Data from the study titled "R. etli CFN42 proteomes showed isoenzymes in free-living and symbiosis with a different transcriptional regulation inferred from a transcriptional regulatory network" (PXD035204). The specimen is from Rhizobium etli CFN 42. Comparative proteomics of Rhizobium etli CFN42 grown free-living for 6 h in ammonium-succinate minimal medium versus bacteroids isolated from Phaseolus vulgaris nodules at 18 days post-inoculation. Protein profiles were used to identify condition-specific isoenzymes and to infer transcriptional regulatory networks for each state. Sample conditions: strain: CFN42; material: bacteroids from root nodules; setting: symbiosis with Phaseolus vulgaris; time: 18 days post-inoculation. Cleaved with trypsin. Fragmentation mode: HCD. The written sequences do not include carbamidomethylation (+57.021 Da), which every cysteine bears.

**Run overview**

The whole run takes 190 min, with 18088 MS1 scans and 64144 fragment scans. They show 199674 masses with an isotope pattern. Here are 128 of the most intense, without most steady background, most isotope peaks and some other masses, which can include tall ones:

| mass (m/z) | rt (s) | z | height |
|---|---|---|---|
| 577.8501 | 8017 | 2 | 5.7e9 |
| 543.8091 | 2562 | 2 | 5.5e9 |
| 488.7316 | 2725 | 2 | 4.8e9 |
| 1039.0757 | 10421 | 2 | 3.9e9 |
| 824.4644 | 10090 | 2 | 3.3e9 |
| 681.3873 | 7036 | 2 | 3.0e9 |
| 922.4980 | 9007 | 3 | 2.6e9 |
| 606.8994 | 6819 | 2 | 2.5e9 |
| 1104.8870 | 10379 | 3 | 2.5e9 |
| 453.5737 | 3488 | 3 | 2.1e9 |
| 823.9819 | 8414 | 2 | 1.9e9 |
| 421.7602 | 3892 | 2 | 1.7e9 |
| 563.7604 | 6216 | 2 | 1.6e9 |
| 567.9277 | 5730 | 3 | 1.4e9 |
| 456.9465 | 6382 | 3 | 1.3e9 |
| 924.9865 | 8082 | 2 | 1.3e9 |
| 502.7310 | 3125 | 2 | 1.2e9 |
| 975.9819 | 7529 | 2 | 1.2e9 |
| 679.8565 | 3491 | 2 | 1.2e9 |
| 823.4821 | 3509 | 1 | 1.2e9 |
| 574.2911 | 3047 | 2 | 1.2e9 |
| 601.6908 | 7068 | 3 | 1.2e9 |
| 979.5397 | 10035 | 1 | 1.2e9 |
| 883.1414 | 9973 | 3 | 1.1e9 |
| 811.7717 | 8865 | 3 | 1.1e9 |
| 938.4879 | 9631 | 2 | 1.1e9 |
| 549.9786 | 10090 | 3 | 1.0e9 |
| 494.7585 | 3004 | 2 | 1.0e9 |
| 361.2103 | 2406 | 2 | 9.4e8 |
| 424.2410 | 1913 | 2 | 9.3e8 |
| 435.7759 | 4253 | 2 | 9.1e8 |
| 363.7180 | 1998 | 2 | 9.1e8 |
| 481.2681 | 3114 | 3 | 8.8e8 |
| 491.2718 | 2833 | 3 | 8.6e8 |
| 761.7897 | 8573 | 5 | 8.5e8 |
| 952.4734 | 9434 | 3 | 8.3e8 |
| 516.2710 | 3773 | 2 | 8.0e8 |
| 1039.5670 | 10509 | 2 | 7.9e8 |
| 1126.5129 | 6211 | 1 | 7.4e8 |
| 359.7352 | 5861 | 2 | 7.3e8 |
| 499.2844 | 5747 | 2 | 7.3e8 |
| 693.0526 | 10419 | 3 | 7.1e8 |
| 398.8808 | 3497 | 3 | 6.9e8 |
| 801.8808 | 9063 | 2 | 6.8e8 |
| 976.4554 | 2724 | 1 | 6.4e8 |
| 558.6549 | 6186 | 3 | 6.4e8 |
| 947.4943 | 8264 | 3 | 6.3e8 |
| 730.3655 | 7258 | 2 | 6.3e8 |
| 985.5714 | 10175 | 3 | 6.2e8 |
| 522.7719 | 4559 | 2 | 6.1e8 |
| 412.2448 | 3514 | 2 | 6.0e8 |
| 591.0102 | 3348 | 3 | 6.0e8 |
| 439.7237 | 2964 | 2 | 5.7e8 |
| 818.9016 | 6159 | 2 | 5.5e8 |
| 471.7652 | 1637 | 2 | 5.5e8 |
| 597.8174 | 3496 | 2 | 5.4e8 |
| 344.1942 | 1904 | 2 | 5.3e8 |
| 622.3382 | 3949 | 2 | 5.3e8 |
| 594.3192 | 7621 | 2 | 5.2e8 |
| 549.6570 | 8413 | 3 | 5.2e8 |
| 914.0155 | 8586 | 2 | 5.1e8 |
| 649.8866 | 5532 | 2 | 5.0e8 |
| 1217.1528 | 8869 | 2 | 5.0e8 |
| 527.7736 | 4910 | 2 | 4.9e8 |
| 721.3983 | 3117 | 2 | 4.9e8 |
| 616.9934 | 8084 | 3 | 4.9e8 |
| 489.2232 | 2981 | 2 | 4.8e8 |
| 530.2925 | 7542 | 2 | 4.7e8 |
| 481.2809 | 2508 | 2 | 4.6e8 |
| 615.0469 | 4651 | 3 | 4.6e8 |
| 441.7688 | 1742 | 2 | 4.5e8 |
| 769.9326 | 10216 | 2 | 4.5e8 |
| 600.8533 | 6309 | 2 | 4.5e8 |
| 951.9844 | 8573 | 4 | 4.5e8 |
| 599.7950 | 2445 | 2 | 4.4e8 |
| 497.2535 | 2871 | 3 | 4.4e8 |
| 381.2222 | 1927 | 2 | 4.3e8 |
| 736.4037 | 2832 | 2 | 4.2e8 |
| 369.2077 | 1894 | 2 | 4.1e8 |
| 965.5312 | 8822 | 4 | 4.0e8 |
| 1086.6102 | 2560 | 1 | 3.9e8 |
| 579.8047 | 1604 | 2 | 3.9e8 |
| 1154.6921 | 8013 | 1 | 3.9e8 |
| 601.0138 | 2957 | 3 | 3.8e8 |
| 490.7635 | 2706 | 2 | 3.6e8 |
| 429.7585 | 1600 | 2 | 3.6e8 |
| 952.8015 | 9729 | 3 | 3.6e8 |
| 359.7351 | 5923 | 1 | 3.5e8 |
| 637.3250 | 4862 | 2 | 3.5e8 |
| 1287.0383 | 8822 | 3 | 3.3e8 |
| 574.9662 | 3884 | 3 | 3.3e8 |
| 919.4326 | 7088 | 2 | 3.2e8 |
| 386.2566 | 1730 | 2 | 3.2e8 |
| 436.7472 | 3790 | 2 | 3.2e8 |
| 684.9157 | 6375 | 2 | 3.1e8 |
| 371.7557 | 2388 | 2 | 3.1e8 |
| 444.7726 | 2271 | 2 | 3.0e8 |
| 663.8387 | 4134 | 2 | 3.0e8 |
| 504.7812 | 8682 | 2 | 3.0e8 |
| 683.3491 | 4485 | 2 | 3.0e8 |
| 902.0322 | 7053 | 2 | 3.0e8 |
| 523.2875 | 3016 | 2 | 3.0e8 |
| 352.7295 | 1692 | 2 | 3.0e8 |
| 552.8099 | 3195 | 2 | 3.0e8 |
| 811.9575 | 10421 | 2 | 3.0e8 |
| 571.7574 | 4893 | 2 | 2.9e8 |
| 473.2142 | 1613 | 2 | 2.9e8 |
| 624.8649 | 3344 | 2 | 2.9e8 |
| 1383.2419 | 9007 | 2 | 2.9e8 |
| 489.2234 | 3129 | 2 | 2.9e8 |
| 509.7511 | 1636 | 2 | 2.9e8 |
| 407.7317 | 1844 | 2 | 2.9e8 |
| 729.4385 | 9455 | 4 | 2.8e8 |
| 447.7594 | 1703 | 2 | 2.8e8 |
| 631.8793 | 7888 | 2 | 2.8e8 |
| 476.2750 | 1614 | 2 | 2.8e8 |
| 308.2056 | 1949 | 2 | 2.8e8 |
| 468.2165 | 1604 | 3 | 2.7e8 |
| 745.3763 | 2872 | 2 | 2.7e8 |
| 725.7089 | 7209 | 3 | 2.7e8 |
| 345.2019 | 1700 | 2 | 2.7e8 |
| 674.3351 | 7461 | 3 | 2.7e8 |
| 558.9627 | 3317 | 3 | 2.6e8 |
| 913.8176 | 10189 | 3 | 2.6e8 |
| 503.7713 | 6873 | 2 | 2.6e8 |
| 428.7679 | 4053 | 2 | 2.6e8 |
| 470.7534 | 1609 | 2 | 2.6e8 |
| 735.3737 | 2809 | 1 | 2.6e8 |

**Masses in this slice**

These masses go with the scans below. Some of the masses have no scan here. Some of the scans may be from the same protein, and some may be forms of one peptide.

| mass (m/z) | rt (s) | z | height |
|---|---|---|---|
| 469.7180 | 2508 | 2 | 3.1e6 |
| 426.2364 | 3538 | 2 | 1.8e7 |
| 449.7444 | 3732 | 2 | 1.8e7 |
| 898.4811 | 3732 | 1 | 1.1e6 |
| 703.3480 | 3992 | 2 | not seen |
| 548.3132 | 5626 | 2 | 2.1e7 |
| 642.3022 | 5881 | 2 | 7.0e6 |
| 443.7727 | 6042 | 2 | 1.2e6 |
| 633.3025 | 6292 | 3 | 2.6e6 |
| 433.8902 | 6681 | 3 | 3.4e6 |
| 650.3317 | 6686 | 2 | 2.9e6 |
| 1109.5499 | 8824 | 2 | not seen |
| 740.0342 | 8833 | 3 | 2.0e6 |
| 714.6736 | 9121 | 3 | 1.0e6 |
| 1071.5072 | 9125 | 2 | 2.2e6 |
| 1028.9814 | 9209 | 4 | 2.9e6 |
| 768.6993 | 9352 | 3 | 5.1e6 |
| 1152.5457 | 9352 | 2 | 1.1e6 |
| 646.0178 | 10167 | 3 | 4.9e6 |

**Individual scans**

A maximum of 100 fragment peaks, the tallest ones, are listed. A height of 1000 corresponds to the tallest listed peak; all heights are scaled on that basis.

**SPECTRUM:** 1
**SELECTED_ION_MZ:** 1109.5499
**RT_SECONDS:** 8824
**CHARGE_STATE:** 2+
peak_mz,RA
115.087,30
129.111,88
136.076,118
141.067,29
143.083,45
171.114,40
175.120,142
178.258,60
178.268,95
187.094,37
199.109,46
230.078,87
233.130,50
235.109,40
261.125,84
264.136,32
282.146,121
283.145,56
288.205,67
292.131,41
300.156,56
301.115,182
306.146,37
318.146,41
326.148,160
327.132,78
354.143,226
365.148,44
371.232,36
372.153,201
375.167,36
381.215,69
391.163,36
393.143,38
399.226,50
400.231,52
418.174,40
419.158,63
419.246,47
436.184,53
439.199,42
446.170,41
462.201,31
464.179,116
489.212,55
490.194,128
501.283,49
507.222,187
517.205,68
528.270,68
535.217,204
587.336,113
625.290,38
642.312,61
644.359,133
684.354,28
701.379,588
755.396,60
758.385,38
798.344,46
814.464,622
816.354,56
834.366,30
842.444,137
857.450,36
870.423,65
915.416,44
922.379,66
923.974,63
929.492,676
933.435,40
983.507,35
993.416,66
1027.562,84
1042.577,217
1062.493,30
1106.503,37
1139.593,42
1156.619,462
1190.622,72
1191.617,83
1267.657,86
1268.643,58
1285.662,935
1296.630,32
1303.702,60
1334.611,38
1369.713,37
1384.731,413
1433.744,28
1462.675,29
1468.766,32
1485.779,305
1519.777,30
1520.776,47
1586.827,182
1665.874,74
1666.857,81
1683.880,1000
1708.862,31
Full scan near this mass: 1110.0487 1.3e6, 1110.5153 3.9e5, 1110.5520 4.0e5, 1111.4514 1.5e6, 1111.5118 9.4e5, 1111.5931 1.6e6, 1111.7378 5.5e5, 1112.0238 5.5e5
Peptide candidates:
1. AAGGDYPTTVENIDIGGPAMIR (0.99)
Protein: Bifunctional purine biosynthesis protein PurH (purH, Q2K2T6)
What each peak is:
| m/z | ion |
|---|---|
| 175.120 | y1 +R |
| 288.205 | y2 +I |
| 419.246 | y3 +M |
| 587.336 | y5 +PA |
| 644.359 | y6 +G |
| 701.379 | y7 +G |
| 814.464 | y8 +I |
| 929.492 | y9 +D |
| 1042.577 | y10 +I |
| 1156.619 | y11 +N |
| 1285.662 | y12 +E |
| 1384.731 | y13 +V |
| 1485.779 | y14 +T |
| 1586.827 | y15 +T |
| 1683.880 | y16 +P |
| 842.444 | y16^2+ |
| 923.974 | y17^2+ +Y |
| 143.083 | b2 +AA |
| 372.153 | b5 +GGD |
| 535.217 | b6 +Y |
| 834.366 | b9 +PTT |
| 933.435 | b10 +V |
| 684.354 | y7-17 |
| 1139.593 | y11-17 |
| 1267.657 | y12-18 |
| 1268.643 | y12-17 |
| 1468.766 | y14-17 |
| 1665.874 | y16-18 |
| 1666.857 | y16-17 |
| 354.143 | b5-18 |
| 517.205 | b6-18 |
| 816.354 | b9-18 |
| 915.416 | b10-18 |
| 115.087 | a2 |
| 507.222 | a6 |
| 171.114 | int. IG |
| 199.109 | int. PT |
| 230.078 | int. GGD |
| 233.130 | int. YP-28 |
| 261.125 | int. YP |
| 282.146 | int. PTT-18 |
| 300.156 | int. PTT |
| 301.115 | int. AGGD |
| 393.143 | int. GGDY |
| 399.226 | int. PTTV |
| 528.270 | int. PTTVE |
| 642.312 | int. PTTVEN |
| 136.076 | imm(Y) |
Another precursor seems to contribute: AAVMQADAGADIIAPSEMMDGR, charge 2, m/z 1110.51; its peaks: y8 922.379, y9 993.416, y10 1106.503, y12 1334.611, y14 1462.675

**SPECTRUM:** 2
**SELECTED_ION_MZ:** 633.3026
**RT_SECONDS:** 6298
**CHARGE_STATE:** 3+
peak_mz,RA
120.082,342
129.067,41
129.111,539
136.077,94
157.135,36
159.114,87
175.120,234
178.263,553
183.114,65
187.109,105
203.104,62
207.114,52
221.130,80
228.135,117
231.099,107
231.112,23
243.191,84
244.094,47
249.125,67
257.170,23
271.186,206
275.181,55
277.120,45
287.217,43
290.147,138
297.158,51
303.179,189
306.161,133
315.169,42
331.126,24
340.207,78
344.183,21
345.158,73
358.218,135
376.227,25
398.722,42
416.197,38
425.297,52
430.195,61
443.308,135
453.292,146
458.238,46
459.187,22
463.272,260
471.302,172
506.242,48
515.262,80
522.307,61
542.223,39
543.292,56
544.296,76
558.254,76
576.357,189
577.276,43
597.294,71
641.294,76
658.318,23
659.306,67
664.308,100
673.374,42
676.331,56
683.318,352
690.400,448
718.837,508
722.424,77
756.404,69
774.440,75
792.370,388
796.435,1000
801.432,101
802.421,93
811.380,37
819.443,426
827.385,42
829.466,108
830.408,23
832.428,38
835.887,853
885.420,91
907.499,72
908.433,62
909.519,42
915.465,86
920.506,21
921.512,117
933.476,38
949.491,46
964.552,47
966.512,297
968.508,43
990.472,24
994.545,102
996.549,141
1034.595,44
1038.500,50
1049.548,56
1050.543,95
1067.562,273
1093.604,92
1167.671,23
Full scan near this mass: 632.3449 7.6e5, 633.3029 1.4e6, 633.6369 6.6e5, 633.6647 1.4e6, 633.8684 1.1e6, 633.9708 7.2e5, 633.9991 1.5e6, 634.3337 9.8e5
Peptide candidates:
1. GAVSFAGDREPFSAAEMR (0.99)
Protein: Probable transcriptional regulator protein, LuxR family (RHE_CH00857, Q2KBW8)
What each peak is:
| m/z | ion |
|---|---|
| 175.120 | y1 +R |
| 306.161 | y2 +M |
| 506.242 | y4 +AE |
| 577.276 | y5 +A |
| 664.308 | y6 +S |
| 811.380 | y7 +F |
| 908.433 | y8 +P |
| 597.294 | y10^2+ +RE |
| 683.318 | y12^2+ +GD |
| 718.837 | y13^2+ +A |
| 792.370 | y14^2+ +F |
| 835.887 | y15^2+ +S |
| 885.420 | y16^2+ +V |
| 129.067 | b2 +GA |
| 228.135 | b3 +V |
| 315.169 | b4 +S |
| 990.472 | b10 |
| 297.158 | b4-18 |
| 515.262 | b6-18 |
| 244.094 | int. AGD |
| 120.082 | imm(F) |

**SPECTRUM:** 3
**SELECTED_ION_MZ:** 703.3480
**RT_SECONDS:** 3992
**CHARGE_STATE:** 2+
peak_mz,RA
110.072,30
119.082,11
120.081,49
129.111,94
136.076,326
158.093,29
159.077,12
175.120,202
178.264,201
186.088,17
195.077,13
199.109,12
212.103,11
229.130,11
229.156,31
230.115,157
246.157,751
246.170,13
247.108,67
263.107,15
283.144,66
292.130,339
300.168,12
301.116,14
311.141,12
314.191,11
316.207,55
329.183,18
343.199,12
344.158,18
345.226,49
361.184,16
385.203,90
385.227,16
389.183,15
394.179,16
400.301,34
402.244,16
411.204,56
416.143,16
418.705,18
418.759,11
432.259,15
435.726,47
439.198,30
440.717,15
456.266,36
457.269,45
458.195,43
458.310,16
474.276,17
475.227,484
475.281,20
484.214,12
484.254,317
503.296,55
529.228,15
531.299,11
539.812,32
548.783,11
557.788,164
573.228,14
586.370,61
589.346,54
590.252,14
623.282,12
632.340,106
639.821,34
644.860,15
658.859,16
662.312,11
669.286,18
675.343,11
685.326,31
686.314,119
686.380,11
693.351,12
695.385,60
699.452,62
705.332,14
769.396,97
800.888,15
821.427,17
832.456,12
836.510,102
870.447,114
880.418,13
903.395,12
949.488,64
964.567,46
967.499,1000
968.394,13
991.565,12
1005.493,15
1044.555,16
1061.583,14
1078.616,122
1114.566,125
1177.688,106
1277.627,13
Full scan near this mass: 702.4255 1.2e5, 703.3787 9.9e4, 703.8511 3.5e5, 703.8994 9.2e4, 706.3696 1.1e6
Peptide candidates:
1. GAYFPTHEASGLR (0.99)
Protein: Probable transcriptional regulator protein, LuxR family (RHE_CH00857, Q2KBW8)
What each peak is:
| m/z | ion |
|---|---|
| 175.120 | y1 +R |
| 345.226 | y3 +GL |
| 432.259 | y4 +S |
| 503.296 | y5 +A |
| 632.340 | y6 +E |
| 769.396 | y7 +H |
| 385.203 | y7^2+ |
| 870.447 | y8 +T |
| 435.726 | y8^2+ |
| 967.499 | y9 +P |
| 484.254 | y9^2+ |
| 1114.566 | y10 +F |
| 557.788 | y10^2+ |
| 1277.627 | y11 +Y |
| 292.130 | b3 +GAY |
| 439.198 | b4 +F |
| 903.395 | b8 |
| 158.093 | y1-17 |
| 949.488 | y9-18 |
| 548.783 | y10-18^2+ |
| 411.204 | a4 |
| 159.077 | int. AS |
| 199.109 | int. PT |
| 283.144 | int. YF-28 |
| 311.141 | int. YF |
| 623.282 | int. PTHEAS |
| 110.072 | imm(H) |
| 120.081 | imm(F) |
| 136.076 | imm(Y) |
Another precursor seems to contribute: TQVNQHLQIGIR, charge 2, m/z 703.90; its peaks: b2 230.115, b3 329.183, y4 458.310, y5 586.370, y6 699.452, b7 821.427, y7 836.510, y8 964.567, y9 1078.616, y10 1177.688

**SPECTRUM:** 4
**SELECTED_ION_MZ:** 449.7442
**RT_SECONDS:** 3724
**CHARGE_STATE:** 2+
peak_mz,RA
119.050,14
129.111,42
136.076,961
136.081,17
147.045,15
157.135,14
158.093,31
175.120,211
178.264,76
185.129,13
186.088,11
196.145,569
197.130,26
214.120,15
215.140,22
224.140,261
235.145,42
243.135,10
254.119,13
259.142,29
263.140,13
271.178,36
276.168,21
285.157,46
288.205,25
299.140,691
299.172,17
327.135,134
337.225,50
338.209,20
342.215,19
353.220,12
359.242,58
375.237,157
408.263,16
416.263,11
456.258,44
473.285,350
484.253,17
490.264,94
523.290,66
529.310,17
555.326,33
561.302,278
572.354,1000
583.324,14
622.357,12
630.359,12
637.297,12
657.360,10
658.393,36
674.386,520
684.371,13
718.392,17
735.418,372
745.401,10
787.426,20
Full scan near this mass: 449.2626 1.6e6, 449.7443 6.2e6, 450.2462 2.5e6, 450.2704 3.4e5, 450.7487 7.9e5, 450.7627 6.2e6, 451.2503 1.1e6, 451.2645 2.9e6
Peptide candidates:
1. YYVNAIR (0.99)
Protein: Probable sugar kinase protein (RHE_CH00135, Q2KDX6)
What each peak is:
| m/z | ion |
|---|---|
| 175.120 | y1 +R |
| 288.205 | y2 +I |
| 359.242 | y3 +A |
| 473.285 | y4 +N |
| 572.354 | y5 +V |
| 735.418 | y6 +Y |
| 327.135 | b2 +YY |
| 158.093 | y1-17 |
| 271.178 | y2-17 |
| 342.215 | y3-17 |
| 456.258 | y4-17 |
| 555.326 | y5-17 |
| 718.392 | y6-17 |
| 299.140 | a2 |
| 157.135 | int. AI-28 |
| 185.129 | int. AI |
| 186.088 | int. NA |
| 214.120 | int. VN |
| 235.145 | int. YV-28 |
| 263.140 | int. YV |
| 285.157 | int. VNA |
| 299.172 | int. NAI |
| 136.076 | imm(Y) |

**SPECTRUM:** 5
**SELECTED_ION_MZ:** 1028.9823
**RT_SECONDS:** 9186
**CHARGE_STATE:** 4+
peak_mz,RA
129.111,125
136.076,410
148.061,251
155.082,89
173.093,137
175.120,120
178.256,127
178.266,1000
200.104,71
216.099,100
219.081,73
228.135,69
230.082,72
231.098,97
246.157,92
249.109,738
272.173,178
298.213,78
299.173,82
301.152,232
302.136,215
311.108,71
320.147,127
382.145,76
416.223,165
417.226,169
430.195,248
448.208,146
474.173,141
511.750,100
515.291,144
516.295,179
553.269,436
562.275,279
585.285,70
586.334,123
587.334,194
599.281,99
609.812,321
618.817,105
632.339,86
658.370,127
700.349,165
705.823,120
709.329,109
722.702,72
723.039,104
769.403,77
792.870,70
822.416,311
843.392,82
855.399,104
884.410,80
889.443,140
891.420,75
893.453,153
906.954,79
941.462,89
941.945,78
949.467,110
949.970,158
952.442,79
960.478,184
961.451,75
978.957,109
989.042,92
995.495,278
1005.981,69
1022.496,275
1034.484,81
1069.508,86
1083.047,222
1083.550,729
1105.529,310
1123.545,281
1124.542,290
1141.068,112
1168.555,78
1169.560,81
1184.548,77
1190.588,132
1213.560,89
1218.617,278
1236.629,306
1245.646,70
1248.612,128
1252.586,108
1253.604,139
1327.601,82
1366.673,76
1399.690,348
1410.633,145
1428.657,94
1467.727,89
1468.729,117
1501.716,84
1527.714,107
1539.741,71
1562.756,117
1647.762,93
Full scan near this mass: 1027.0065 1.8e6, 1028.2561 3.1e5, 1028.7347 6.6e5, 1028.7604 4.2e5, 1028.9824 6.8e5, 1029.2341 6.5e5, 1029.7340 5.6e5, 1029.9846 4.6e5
Peptide candidates: unassigned

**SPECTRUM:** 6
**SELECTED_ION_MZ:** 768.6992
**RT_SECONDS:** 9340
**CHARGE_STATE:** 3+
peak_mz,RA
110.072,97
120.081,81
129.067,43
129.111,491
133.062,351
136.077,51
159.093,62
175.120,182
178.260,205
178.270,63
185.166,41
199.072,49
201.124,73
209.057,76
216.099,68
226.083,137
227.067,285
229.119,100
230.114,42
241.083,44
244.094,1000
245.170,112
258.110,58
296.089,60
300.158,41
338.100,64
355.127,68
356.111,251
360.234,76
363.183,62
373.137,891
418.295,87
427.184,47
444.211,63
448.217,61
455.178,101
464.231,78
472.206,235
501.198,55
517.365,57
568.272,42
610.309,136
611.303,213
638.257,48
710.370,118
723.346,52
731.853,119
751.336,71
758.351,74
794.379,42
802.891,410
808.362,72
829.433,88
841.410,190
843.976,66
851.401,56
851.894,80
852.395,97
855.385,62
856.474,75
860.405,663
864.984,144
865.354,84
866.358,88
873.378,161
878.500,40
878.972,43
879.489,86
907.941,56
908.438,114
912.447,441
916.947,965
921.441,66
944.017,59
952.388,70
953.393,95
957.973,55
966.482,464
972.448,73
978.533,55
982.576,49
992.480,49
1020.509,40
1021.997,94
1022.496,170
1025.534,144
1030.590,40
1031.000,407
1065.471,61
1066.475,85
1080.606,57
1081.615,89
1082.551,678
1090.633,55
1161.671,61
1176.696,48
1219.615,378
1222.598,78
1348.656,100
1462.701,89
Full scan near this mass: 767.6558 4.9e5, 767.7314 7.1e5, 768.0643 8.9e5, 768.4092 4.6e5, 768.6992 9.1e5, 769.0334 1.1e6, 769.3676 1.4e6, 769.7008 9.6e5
Peptide candidates:
1. DQEVIDAANEHGIAMVFTGMR (0.99)
Protein: Bifunctional purine biosynthesis protein PurH (purH, Q2K2T6)
What each peak is:
| m/z | ion |
|---|---|
| 175.120 | y1 +R |
| 363.183 | y3 +GM |
| 464.231 | y4 +T |
| 611.303 | y5 +F |
| 710.370 | y6 +V |
| 841.410 | y7 +M |
| 912.447 | y8 +A |
| 1025.534 | y9 +I |
| 1082.551 | y10 +G |
| 1219.615 | y11 +H |
| 610.309 | y11^2+ |
| 1348.656 | y12 +E |
| 1462.701 | y13 +N |
| 731.853 | y13^2+ |
| 802.891 | y15^2+ +AA |
| 860.405 | y16^2+ +D |
| 916.947 | y17^2+ +I |
| 966.482 | y18^2+ +V |
| 1031.000 | y19^2+ +E |
| 244.094 | b2 +DQ |
| 373.137 | b3 +E |
| 472.206 | b4 +V |
| 448.217 | y8-17^2+ |
| 794.379 | y15-17^2+ |
| 851.401 | y16-18^2+ |
| 851.894 | y16-17^2+ |
| 907.941 | y17-18^2+ |
| 908.438 | y17-17^2+ |
| 957.973 | y18-17^2+ |
| 1021.997 | y19-18^2+ |
| 1022.496 | y19-17^2+ |
| 226.083 | b2-18 |
| 227.067 | b2-17 |
| 355.127 | b3-18 |
| 356.111 | b3-17 |
| 455.178 | b4-17 |
| 723.346 | b14-18^2+ |
| 216.099 | a2 |
| 444.211 | a4 |
| 201.124 | int. EV-28 |
| 229.119 | int. EV |
| 230.114 | int. QE-28 |
| 258.110 | int. QE |
| 300.158 | int. IDA |
| 110.072 | imm(H) |
| 120.081 | imm(F) |
| 852.395 | y16-17^2+ isotope |

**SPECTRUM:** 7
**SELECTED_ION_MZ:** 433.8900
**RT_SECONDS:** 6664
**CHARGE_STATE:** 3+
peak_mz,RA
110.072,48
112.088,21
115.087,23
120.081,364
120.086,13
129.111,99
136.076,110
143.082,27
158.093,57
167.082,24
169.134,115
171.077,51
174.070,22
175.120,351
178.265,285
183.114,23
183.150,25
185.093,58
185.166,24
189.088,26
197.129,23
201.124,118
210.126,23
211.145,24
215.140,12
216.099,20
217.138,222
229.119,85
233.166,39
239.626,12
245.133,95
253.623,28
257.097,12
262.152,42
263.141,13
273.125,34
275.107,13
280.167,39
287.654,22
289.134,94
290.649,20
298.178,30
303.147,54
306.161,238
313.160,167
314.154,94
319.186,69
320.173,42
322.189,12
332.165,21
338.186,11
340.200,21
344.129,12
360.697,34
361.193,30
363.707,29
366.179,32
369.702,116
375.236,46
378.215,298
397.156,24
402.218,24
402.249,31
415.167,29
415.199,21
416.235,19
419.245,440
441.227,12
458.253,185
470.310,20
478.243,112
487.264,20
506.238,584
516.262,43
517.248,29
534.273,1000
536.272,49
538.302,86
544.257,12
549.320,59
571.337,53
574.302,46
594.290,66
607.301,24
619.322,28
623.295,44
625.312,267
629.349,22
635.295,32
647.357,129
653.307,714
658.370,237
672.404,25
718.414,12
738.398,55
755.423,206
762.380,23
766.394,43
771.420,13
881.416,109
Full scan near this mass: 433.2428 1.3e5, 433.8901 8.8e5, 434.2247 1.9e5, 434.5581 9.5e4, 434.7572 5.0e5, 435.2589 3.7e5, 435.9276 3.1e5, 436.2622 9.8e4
Peptide candidates:
1. YRGEFLDLMR (0.99)
Protein: Probable sugar kinase protein (RHE_CH00135, Q2KDX6)
What each peak is:
| m/z | ion |
|---|---|
| 175.120 | y1 +R |
| 306.161 | y2 +M |
| 419.245 | y3 +L |
| 210.126 | y3^2+ |
| 534.273 | y4 +D |
| 647.357 | y5 +L |
| 320.173 | b2 +YR |
| 506.238 | b4 +GE |
| 253.623 | b4^2+ |
| 653.307 | b5 +F |
| 766.394 | b6 +L |
| 881.416 | b7 +D |
| 158.093 | y1-17 |
| 289.134 | y2-17 |
| 402.218 | y3-17 |
| 516.262 | y4-18 |
| 517.248 | y4-17 |
| 629.349 | y5-18 |
| 303.147 | b2-17 |
| 635.295 | b5-18 |
| 478.243 | a4 |
| 625.312 | a5 |
| 738.398 | a6 |
| 201.124 | int. LD-28 |
| 217.138 | int. LM-28 |
| 229.119 | int. LD |
| 245.133 | int. LM |
| 112.088 | imm(R-17) |
| 120.081 | imm(F) |
| 136.076 | imm(Y) |

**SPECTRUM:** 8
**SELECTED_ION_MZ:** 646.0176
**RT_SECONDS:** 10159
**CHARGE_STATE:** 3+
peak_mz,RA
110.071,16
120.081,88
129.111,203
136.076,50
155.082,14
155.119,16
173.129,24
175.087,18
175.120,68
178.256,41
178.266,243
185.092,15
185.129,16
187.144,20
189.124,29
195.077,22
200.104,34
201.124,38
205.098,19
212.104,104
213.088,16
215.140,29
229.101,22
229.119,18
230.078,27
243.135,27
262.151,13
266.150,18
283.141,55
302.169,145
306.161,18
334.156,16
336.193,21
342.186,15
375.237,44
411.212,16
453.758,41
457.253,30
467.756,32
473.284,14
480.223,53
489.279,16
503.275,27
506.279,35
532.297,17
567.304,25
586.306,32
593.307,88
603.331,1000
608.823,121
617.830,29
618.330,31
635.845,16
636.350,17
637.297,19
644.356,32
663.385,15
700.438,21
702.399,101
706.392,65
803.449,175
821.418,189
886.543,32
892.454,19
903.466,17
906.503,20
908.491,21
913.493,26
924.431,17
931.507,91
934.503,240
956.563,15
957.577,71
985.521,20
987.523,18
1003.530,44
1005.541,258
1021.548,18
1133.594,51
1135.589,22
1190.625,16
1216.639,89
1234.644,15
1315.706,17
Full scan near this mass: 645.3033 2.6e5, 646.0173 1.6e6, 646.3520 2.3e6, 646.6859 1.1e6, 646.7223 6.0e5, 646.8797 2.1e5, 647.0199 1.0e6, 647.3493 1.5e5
Peptide candidates: unknown

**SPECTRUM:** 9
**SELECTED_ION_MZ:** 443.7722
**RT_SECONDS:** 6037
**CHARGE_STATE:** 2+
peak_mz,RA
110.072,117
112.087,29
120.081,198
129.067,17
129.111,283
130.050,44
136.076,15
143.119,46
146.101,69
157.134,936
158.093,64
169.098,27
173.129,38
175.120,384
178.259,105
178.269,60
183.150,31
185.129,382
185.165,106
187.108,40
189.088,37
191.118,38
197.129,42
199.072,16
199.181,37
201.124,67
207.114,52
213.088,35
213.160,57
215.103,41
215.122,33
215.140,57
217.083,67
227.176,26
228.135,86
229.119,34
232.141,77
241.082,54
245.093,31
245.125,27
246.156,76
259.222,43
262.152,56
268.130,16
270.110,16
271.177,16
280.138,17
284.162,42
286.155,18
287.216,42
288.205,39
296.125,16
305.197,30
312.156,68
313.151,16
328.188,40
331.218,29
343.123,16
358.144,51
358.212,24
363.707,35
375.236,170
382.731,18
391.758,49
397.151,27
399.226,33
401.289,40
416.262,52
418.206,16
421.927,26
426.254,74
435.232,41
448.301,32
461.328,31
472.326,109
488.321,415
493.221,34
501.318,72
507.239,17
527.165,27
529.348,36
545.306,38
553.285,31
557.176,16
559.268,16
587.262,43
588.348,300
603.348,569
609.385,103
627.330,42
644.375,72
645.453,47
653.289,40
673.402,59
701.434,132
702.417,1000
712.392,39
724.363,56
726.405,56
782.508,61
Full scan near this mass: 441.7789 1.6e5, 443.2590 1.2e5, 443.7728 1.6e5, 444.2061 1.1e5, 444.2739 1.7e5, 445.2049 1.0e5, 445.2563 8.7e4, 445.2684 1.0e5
Peptide candidates:
1. AIVDIISR (0.99)
Protein: Probable sugar kinase protein (RHE_CH00135, Q2KDX6)
What each peak is:
| m/z | ion |
|---|---|
| 175.120 | y1 +R |
| 262.152 | y2 +S |
| 375.236 | y3 +I |
| 488.321 | y4 +I |
| 603.348 | y5 +D |
| 702.417 | y6 +V |
| 185.129 | b2 +AI |
| 399.226 | b4 +VD |
| 158.093 | y1-17 |
| 245.125 | y2-17 |
| 358.212 | y3-17 |
| 157.134 | a2 |
| 173.129 | int. IS-28 |
| 185.165 | int. IV-28 |
| 187.108 | int. VD-28 |
| 199.181 | int. II-28 |
| 201.124 | int. IS |
| 213.160 | int. IV |
| 215.103 | int. VD |
| 227.176 | int. II |
| 229.119 | int. DI |
| 328.188 | int. IVD |
| 112.087 | imm(R-17) |

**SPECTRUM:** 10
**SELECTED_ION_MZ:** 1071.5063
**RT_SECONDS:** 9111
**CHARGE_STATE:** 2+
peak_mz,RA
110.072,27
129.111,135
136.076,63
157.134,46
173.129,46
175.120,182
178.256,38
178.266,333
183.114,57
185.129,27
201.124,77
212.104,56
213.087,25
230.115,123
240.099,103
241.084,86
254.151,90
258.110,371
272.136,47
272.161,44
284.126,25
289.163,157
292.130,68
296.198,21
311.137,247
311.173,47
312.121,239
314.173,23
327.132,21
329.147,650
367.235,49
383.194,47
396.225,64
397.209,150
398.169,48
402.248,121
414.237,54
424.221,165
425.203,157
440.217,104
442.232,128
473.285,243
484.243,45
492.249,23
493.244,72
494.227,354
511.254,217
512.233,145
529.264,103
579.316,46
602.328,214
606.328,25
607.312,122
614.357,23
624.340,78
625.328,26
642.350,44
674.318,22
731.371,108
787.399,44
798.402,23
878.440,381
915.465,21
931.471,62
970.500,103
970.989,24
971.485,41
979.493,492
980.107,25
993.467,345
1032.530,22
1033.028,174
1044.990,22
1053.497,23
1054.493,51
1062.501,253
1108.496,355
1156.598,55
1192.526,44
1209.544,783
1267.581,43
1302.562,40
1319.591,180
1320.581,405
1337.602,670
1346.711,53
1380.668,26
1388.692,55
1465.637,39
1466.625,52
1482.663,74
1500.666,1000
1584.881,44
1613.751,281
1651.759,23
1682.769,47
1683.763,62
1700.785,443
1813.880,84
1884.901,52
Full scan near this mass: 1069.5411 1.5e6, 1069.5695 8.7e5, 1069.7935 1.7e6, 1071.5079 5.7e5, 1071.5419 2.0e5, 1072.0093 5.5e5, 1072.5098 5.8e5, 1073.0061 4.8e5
Peptide candidates:
1. QEALSLYQTDDFEEALNR (0.99)
Protein: Probable sugar kinase protein (RHE_CH00135, Q2KDX6)
What each peak is:
| m/z | ion |
|---|---|
| 175.120 | y1 +R |
| 289.163 | y2 +N |
| 402.248 | y3 +L |
| 473.285 | y4 +A |
| 602.328 | y5 +E |
| 731.371 | y6 +E |
| 878.440 | y7 +F |
| 993.467 | y8 +D |
| 1108.496 | y9 +D |
| 1209.544 | y10 +T |
| 1337.602 | y11 +Q |
| 1500.666 | y12 +Y |
| 1613.751 | y13 +L |
| 1700.785 | y14 +S |
| 1813.880 | y15 +L |
| 1884.901 | y16 +A |
| 258.110 | b2 +QE |
| 329.147 | b3 +A |
| 442.232 | b4 +L |
| 529.264 | b5 +S |
| 642.350 | b6 +L |
| 272.136 | y2-17 |
| 1192.526 | y10-17 |
| 1319.591 | y11-18 |
| 1320.581 | y11-17 |
| 1482.663 | y12-18 |
| 1682.769 | y14-18 |
| 1683.763 | y14-17 |
| 240.099 | b2-18 |
| 241.084 | b2-17 |
| 311.137 | b3-18 |
| 312.121 | b3-17 |
| 424.221 | b4-18 |
| 425.203 | b4-17 |
| 511.254 | b5-18 |
| 512.233 | b5-17 |
| 624.340 | b6-18 |
| 625.328 | b6-17 |
| 787.399 | b7-18 |
| 915.465 | b8-18 |
| 230.115 | a2 |
| 414.237 | a4 |
| 614.357 | a6 |
| 1062.501 | prec-18^2+ |
| 157.134 | int. AL-28 |
| 173.129 | int. LS-28 |
| 183.114 | int. LS-18 |
| 185.129 | int. AL |
| 201.124 | int. LS |
| 254.151 | int. ALS-18 |
| 272.161 | int. ALS |
| 292.130 | int. YQ |
| 314.173 | int. EAL |
| 492.249 | int. SLYQ |
| 136.076 | imm(Y) |

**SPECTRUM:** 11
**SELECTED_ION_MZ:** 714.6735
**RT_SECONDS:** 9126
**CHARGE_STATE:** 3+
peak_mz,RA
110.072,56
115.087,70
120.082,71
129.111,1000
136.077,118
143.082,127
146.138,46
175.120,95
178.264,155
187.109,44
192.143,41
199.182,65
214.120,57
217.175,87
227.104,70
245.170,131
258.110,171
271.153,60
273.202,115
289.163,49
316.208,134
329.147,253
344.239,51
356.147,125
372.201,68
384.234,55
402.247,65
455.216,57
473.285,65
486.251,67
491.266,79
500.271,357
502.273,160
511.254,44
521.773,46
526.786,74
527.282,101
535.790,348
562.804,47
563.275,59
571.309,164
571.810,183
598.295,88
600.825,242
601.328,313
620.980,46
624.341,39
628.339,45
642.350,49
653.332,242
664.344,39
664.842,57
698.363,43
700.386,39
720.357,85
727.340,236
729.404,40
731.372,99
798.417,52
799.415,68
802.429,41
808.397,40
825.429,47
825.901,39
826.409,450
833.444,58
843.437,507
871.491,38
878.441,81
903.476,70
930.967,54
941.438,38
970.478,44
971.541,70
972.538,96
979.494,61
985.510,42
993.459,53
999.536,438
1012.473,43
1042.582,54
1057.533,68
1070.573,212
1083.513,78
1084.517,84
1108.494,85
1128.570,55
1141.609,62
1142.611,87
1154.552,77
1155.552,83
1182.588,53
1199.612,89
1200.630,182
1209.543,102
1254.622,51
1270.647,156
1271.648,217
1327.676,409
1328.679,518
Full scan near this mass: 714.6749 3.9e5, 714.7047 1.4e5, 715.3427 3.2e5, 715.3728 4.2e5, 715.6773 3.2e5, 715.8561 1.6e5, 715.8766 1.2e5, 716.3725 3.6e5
Same neutral mass as scan 10, at another charge and at about the same time. Shared peaks include that scan's y2, y3, y4, y6, y7, y8, y9 and y10.
Peptide candidates:
1. QEALSLYQTDDFEEALNR (0.90)
Protein: Probable sugar kinase protein (RHE_CH00135, Q2KDX6)
What each peak is:
| m/z | ion |
|---|---|
| 175.120 | y1 +R |
| 289.163 | y2 +N |
| 402.247 | y3 +L |
| 473.285 | y4 +A |
| 731.372 | y6 +EE |
| 878.441 | y7 +F |
| 993.459 | y8 +D |
| 1108.494 | y9 +D |
| 1209.543 | y10 +T |
| 258.110 | b2 +QE |
| 329.147 | b3 +A |
| 642.350 | b6 +LSL |
| 271.153 | y2-18 |
| 384.234 | y3-18 |
| 511.254 | b5-18 |
| 624.341 | b6-18 |
| 120.082 | imm(F) |
| 136.077 | imm(Y) |

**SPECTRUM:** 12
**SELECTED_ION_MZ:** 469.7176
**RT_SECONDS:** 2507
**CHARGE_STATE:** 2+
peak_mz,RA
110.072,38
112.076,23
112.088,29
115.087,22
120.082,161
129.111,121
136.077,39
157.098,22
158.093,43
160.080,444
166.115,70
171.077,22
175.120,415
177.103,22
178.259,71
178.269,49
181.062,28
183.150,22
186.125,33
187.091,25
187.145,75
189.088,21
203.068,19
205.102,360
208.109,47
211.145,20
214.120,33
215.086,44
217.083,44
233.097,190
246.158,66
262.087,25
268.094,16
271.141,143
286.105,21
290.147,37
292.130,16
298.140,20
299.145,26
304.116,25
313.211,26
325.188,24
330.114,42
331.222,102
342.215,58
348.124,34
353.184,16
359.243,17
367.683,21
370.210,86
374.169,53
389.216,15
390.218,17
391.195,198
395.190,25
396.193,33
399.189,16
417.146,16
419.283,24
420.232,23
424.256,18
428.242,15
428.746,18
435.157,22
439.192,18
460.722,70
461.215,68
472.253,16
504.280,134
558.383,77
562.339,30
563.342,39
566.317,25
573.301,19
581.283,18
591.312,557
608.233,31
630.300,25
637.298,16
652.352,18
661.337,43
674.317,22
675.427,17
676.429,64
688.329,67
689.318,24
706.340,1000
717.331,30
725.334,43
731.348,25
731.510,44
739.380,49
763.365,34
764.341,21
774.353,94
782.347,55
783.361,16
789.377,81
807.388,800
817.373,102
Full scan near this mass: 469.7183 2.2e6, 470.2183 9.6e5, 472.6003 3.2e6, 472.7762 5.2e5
Peptide candidates:
1. MTDSLTDR (0.99)
Protein: Probable transcriptional regulator protein, LuxR family (RHE_CH00857, Q2KBW8)
What each peak is:
| m/z | ion |
|---|---|
| 175.120 | y1 +R |
| 290.147 | y2 +D |
| 391.195 | y3 +T |
| 504.280 | y4 +L |
| 591.312 | y5 +S |
| 706.340 | y6 +D |
| 807.388 | y7 +T |
| 233.097 | b2 +MT |
| 348.124 | b3 +D |
| 435.157 | b4 +S |
| 158.093 | y1-17 |
| 374.169 | y3-17 |
| 573.301 | y5-18 |
| 688.329 | y6-18 |
| 689.318 | y6-17 |
| 789.377 | y7-18 |
| 395.190 | y7-18^2+ |
| 215.086 | b2-18 |
| 330.114 | b3-18 |
| 417.146 | b4-18 |
| 205.102 | a2 |
| 189.088 | int. TD-28 |
| 203.068 | int. DS |
| 217.083 | int. TD |
| 286.105 | int. TDS-18 |
| 304.116 | int. TDS |
| 112.088 | imm(R-17) |

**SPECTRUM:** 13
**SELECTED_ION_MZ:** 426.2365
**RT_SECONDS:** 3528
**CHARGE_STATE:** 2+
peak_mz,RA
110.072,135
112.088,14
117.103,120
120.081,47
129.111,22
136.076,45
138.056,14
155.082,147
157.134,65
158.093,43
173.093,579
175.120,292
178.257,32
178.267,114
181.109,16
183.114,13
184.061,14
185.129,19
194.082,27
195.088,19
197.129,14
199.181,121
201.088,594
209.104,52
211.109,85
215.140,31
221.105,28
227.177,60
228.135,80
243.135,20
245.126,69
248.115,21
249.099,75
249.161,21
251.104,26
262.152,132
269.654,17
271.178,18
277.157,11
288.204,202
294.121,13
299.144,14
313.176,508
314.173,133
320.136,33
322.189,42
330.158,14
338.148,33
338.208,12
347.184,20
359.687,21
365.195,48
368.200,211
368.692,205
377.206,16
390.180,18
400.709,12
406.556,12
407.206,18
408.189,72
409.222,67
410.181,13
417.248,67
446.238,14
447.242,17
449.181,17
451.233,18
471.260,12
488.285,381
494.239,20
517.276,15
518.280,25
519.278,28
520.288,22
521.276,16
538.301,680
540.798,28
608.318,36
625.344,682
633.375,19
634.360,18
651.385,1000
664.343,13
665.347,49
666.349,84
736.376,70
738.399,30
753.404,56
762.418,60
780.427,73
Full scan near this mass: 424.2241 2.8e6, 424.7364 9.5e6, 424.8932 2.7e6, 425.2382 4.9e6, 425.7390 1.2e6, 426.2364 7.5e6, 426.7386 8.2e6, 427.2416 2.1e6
Peptide candidates:
1. AELLYSR (0.99)
Protein: Probable sugar kinase protein (RHE_CH00135, Q2KDX6)
What each peak is:
| m/z | ion |
|---|---|
| 175.120 | y1 +R |
| 262.152 | y2 +S |
| 538.301 | y4 +LY |
| 269.654 | y4^2+ |
| 651.385 | y5 +L |
| 780.427 | y6 +E |
| 201.088 | b2 +AE |
| 314.173 | b3 +L |
| 158.093 | y1-17 |
| 245.126 | y2-17 |
| 407.206 | y3-18 |
| 408.189 | y3-17 |
| 520.288 | y4-18 |
| 521.276 | y4-17 |
| 633.375 | y5-18 |
| 634.360 | y5-17 |
| 762.418 | y6-18 |
| 173.093 | a2 |
| 199.181 | int. LL-28 |
| 215.140 | int. EL-28 |
| 227.177 | int. LL |
| 243.135 | int. EL |
| 249.161 | int. LY-28 |
| 251.104 | int. YS |
| 277.157 | int. LY |
| 112.088 | imm(R-17) |
| 136.076 | imm(Y) |

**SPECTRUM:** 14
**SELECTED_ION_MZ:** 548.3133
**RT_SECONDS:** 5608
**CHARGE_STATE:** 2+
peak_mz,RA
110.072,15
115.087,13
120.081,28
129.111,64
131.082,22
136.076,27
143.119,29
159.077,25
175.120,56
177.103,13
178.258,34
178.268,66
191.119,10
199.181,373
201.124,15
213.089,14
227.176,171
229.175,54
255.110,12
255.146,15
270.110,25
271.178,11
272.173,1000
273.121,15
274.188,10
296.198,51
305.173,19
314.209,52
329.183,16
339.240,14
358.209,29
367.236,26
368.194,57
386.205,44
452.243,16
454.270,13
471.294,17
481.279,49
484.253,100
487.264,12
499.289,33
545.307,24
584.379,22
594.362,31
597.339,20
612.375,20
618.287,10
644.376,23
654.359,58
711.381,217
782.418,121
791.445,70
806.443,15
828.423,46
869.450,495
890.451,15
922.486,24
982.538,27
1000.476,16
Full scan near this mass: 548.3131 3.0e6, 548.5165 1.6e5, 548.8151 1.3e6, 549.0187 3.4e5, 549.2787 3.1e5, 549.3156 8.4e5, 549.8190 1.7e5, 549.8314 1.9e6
Peptide candidates:
1. LLSAGGLPDPR (0.99)
Protein: Bifunctional purine biosynthesis protein PurH (purH, Q2K2T6)
What each peak is:
| m/z | ion |
|---|---|
| 175.120 | y1 +R |
| 272.173 | y2 +P |
| 484.253 | y4 +PD |
| 597.339 | y5 +L |
| 654.359 | y6 +G |
| 711.381 | y7 +G |
| 782.418 | y8 +A |
| 869.450 | y9 +S |
| 982.538 | y10 +L |
| 227.176 | b2 +LL |
| 314.209 | b3 +S |
| 499.289 | b6 +AGG |
| 612.375 | b7 +L |
| 255.146 | y2-17 |
| 296.198 | b3-18 |
| 367.236 | b4-18 |
| 481.279 | b6-18 |
| 594.362 | b7-18 |
| 806.443 | b9-18 |
| 199.181 | a2 |
| 471.294 | a6 |
| 584.379 | a7 |
| 131.082 | int. SA-28 |
| 159.077 | int. SA |
| 201.124 | int. LS |
| 213.089 | int. PD |
| 273.121 | int. SAGG |
| 329.183 | int. LSAG |

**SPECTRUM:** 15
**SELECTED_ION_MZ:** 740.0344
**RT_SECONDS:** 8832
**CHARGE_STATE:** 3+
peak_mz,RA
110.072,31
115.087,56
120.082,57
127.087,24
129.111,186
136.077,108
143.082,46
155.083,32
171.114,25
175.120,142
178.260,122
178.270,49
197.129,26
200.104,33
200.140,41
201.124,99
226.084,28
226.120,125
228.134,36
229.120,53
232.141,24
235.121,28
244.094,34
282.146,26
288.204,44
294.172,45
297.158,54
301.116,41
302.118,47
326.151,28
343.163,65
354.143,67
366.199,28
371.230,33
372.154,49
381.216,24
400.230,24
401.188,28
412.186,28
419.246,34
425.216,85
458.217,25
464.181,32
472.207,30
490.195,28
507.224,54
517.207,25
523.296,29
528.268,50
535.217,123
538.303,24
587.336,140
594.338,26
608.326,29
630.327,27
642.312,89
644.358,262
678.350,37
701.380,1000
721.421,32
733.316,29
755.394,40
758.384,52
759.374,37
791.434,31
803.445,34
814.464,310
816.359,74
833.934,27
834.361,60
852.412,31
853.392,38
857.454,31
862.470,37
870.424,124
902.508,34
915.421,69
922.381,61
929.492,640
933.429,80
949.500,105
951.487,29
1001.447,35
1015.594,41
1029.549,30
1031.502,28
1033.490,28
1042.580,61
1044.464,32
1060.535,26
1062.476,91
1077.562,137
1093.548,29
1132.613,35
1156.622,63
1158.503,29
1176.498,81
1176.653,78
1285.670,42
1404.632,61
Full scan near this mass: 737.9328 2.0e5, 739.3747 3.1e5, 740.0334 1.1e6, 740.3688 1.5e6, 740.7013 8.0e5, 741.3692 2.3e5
Same neutral mass as scan 1, in a different charge state and at about the same time. Recurring here: scan 1's y5, y6, y7, y8, y9, y10, y11 and y12.
Peptide candidates:
1. AAGGDYPTTVENIDIGGPAMIR (0.99)
Protein: Bifunctional purine biosynthesis protein PurH (purH, Q2K2T6)
What each peak is:
| m/z | ion |
|---|---|
| 175.120 | y1 +R |
| 288.204 | y2 +I |
| 419.246 | y3 +M |
| 587.336 | y5 +PA |
| 294.172 | y5^2+ |
| 644.358 | y6 +G |
| 701.380 | y7 +G |
| 814.464 | y8 +I |
| 929.492 | y9 +D |
| 1042.580 | y10 +I |
| 1156.622 | y11 +N |
| 1285.670 | y12 +E |
| 143.082 | b2 +AA |
| 200.104 | b3 +G |
| 372.154 | b5 +GD |
| 535.217 | b6 +Y |
| 733.316 | b8 +PT |
| 834.361 | b9 +T |
| 933.429 | b10 +V |
| 1062.476 | b11 +E |
| 1404.632 | b14 +NID |
| 833.934 | y16-17^2+ |
| 354.143 | b5-18 |
| 517.207 | b6-18 |
| 816.359 | b9-18 |
| 915.421 | b10-18 |
| 1044.464 | b11-18 |
| 1158.503 | b12-18 |
| 115.087 | a2 |
| 507.224 | a6 |
| 127.087 | int. GP-28 |
| 155.083 | int. GP |
| 171.114 | int. IG |
| 200.140 | int. NI-28 |
| 201.124 | int. TV |
| 226.084 | int. EN-18 |
| 226.120 | int. GPA |
| 228.134 | int. NI |
| 229.120 | int. VE |
| 244.094 | int. EN |
| 301.116 | int. AGGD |
| 343.163 | int. VEN |
| 472.207 | int. ENID |
| 528.268 | int. PTTVE |
| 642.312 | int. PTTVEN |
| 136.077 | imm(Y) |

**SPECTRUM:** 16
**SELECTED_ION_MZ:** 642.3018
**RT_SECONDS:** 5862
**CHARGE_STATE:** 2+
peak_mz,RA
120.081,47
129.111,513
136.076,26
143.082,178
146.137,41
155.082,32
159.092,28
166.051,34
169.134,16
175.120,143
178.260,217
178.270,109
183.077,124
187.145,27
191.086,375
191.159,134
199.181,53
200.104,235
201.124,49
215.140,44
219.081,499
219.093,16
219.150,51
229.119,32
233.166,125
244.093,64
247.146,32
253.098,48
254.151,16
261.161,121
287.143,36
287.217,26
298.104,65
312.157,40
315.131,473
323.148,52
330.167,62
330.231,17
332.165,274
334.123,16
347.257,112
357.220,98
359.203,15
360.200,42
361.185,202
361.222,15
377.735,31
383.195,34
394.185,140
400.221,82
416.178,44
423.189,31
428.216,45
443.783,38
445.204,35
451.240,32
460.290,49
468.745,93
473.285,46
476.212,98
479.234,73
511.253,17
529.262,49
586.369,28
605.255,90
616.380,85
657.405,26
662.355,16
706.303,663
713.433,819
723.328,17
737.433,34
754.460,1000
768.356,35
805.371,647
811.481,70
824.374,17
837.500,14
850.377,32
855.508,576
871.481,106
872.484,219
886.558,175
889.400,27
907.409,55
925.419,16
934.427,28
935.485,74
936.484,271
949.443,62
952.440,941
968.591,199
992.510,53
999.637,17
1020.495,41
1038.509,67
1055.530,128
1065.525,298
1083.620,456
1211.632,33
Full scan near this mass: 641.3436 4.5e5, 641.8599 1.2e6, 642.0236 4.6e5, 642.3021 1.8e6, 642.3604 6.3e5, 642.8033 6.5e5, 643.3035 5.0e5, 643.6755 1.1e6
Peptide candidates:
1. SMIFVTEDGER (0.99)
Protein: Probable sugar kinase protein (RHE_CH00135, Q2KDX6)
What each peak is:
| m/z | ion |
|---|---|
| 175.120 | y1 +R |
| 361.185 | y3 +GE |
| 476.212 | y4 +D |
| 605.255 | y5 +E |
| 706.303 | y6 +T |
| 805.371 | y7 +V |
| 952.440 | y8 +F |
| 1065.525 | y9 +I |
| 219.081 | b2 +SM |
| 332.165 | b3 +I |
| 479.234 | b4 +F |
| 394.185 | y7-18^2+ |
| 934.427 | y8-18 |
| 191.086 | a2 |
| 451.240 | a4 |
| 312.157 | int. VTE-18 |
| 330.167 | int. VTE |
| 120.081 | imm(F) |

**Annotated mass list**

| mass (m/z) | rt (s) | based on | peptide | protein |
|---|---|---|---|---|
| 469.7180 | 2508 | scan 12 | MTDSLTDR | Probable transcriptional regulator protein, LuxR family (Q2KBW8) |
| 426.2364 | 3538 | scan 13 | AELLYSR | Probable sugar kinase protein (Q2KDX6) |
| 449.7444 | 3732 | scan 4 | YYVNAIR | Probable sugar kinase protein (Q2KDX6) |
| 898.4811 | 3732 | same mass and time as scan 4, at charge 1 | YYVNAIR | Probable sugar kinase protein (Q2KDX6) |
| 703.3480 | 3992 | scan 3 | GAYFPTHEASGLR | Probable transcriptional regulator protein, LuxR family (Q2KBW8) |
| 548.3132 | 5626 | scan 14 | LLSAGGLPDPR | purH |
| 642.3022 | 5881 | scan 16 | SMIFVTEDGER | Probable sugar kinase protein (Q2KDX6) |
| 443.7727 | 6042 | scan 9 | AIVDIISR | Probable sugar kinase protein (Q2KDX6) |
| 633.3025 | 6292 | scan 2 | GAVSFAGDREPFSAAEMR | Probable transcriptional regulator protein, LuxR family (Q2KBW8) |
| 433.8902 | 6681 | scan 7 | YRGEFLDLMR | Probable sugar kinase protein (Q2KDX6) |
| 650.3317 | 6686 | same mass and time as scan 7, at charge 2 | YRGEFLDLMR | Probable sugar kinase protein (Q2KDX6) |
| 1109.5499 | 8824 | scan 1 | AAGGDYPTTVENIDIGGPAMIR | purH |
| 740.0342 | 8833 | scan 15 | AAGGDYPTTVENIDIGGPAMIR | purH |
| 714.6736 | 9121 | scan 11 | QEALSLYQTDDFEEALNR | Probable sugar kinase protein (Q2KDX6) |
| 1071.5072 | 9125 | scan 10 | QEALSLYQTDDFEEALNR | Probable sugar kinase protein (Q2KDX6) |
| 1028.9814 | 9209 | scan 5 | unknown | - |
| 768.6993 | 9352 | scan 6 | DQEVIDAANEHGIAMVFTGMR | purH |
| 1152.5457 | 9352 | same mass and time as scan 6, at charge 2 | DQEVIDAANEHGIAMVFTGMR | purH |
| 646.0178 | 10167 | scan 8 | unknown | - |

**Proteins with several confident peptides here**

- Scans 1, 6, 14 and 15: 3 peptides of Bifunctional purine biosynthesis protein PurH (purH, Q2K2T6). These scans cover residues 124-145, 365-375 and 514-534 of its 538 residues.
- Scans 2, 3 and 12: 3 peptides of Probable transcriptional regulator protein, LuxR family (RHE_CH00857, Q2KBW8). These scans cover residues 130-160 and 183-190 of its 248 residues.
- Scans 4, 7, 9, 10, 11, 13 and 16: 6 peptides of Probable sugar kinase protein (RHE_CH00135, Q2KDX6). These scans cover residues 12-19, 43-49, 115-125, 196-205, 217-234 and 260-266 of its 330 residues.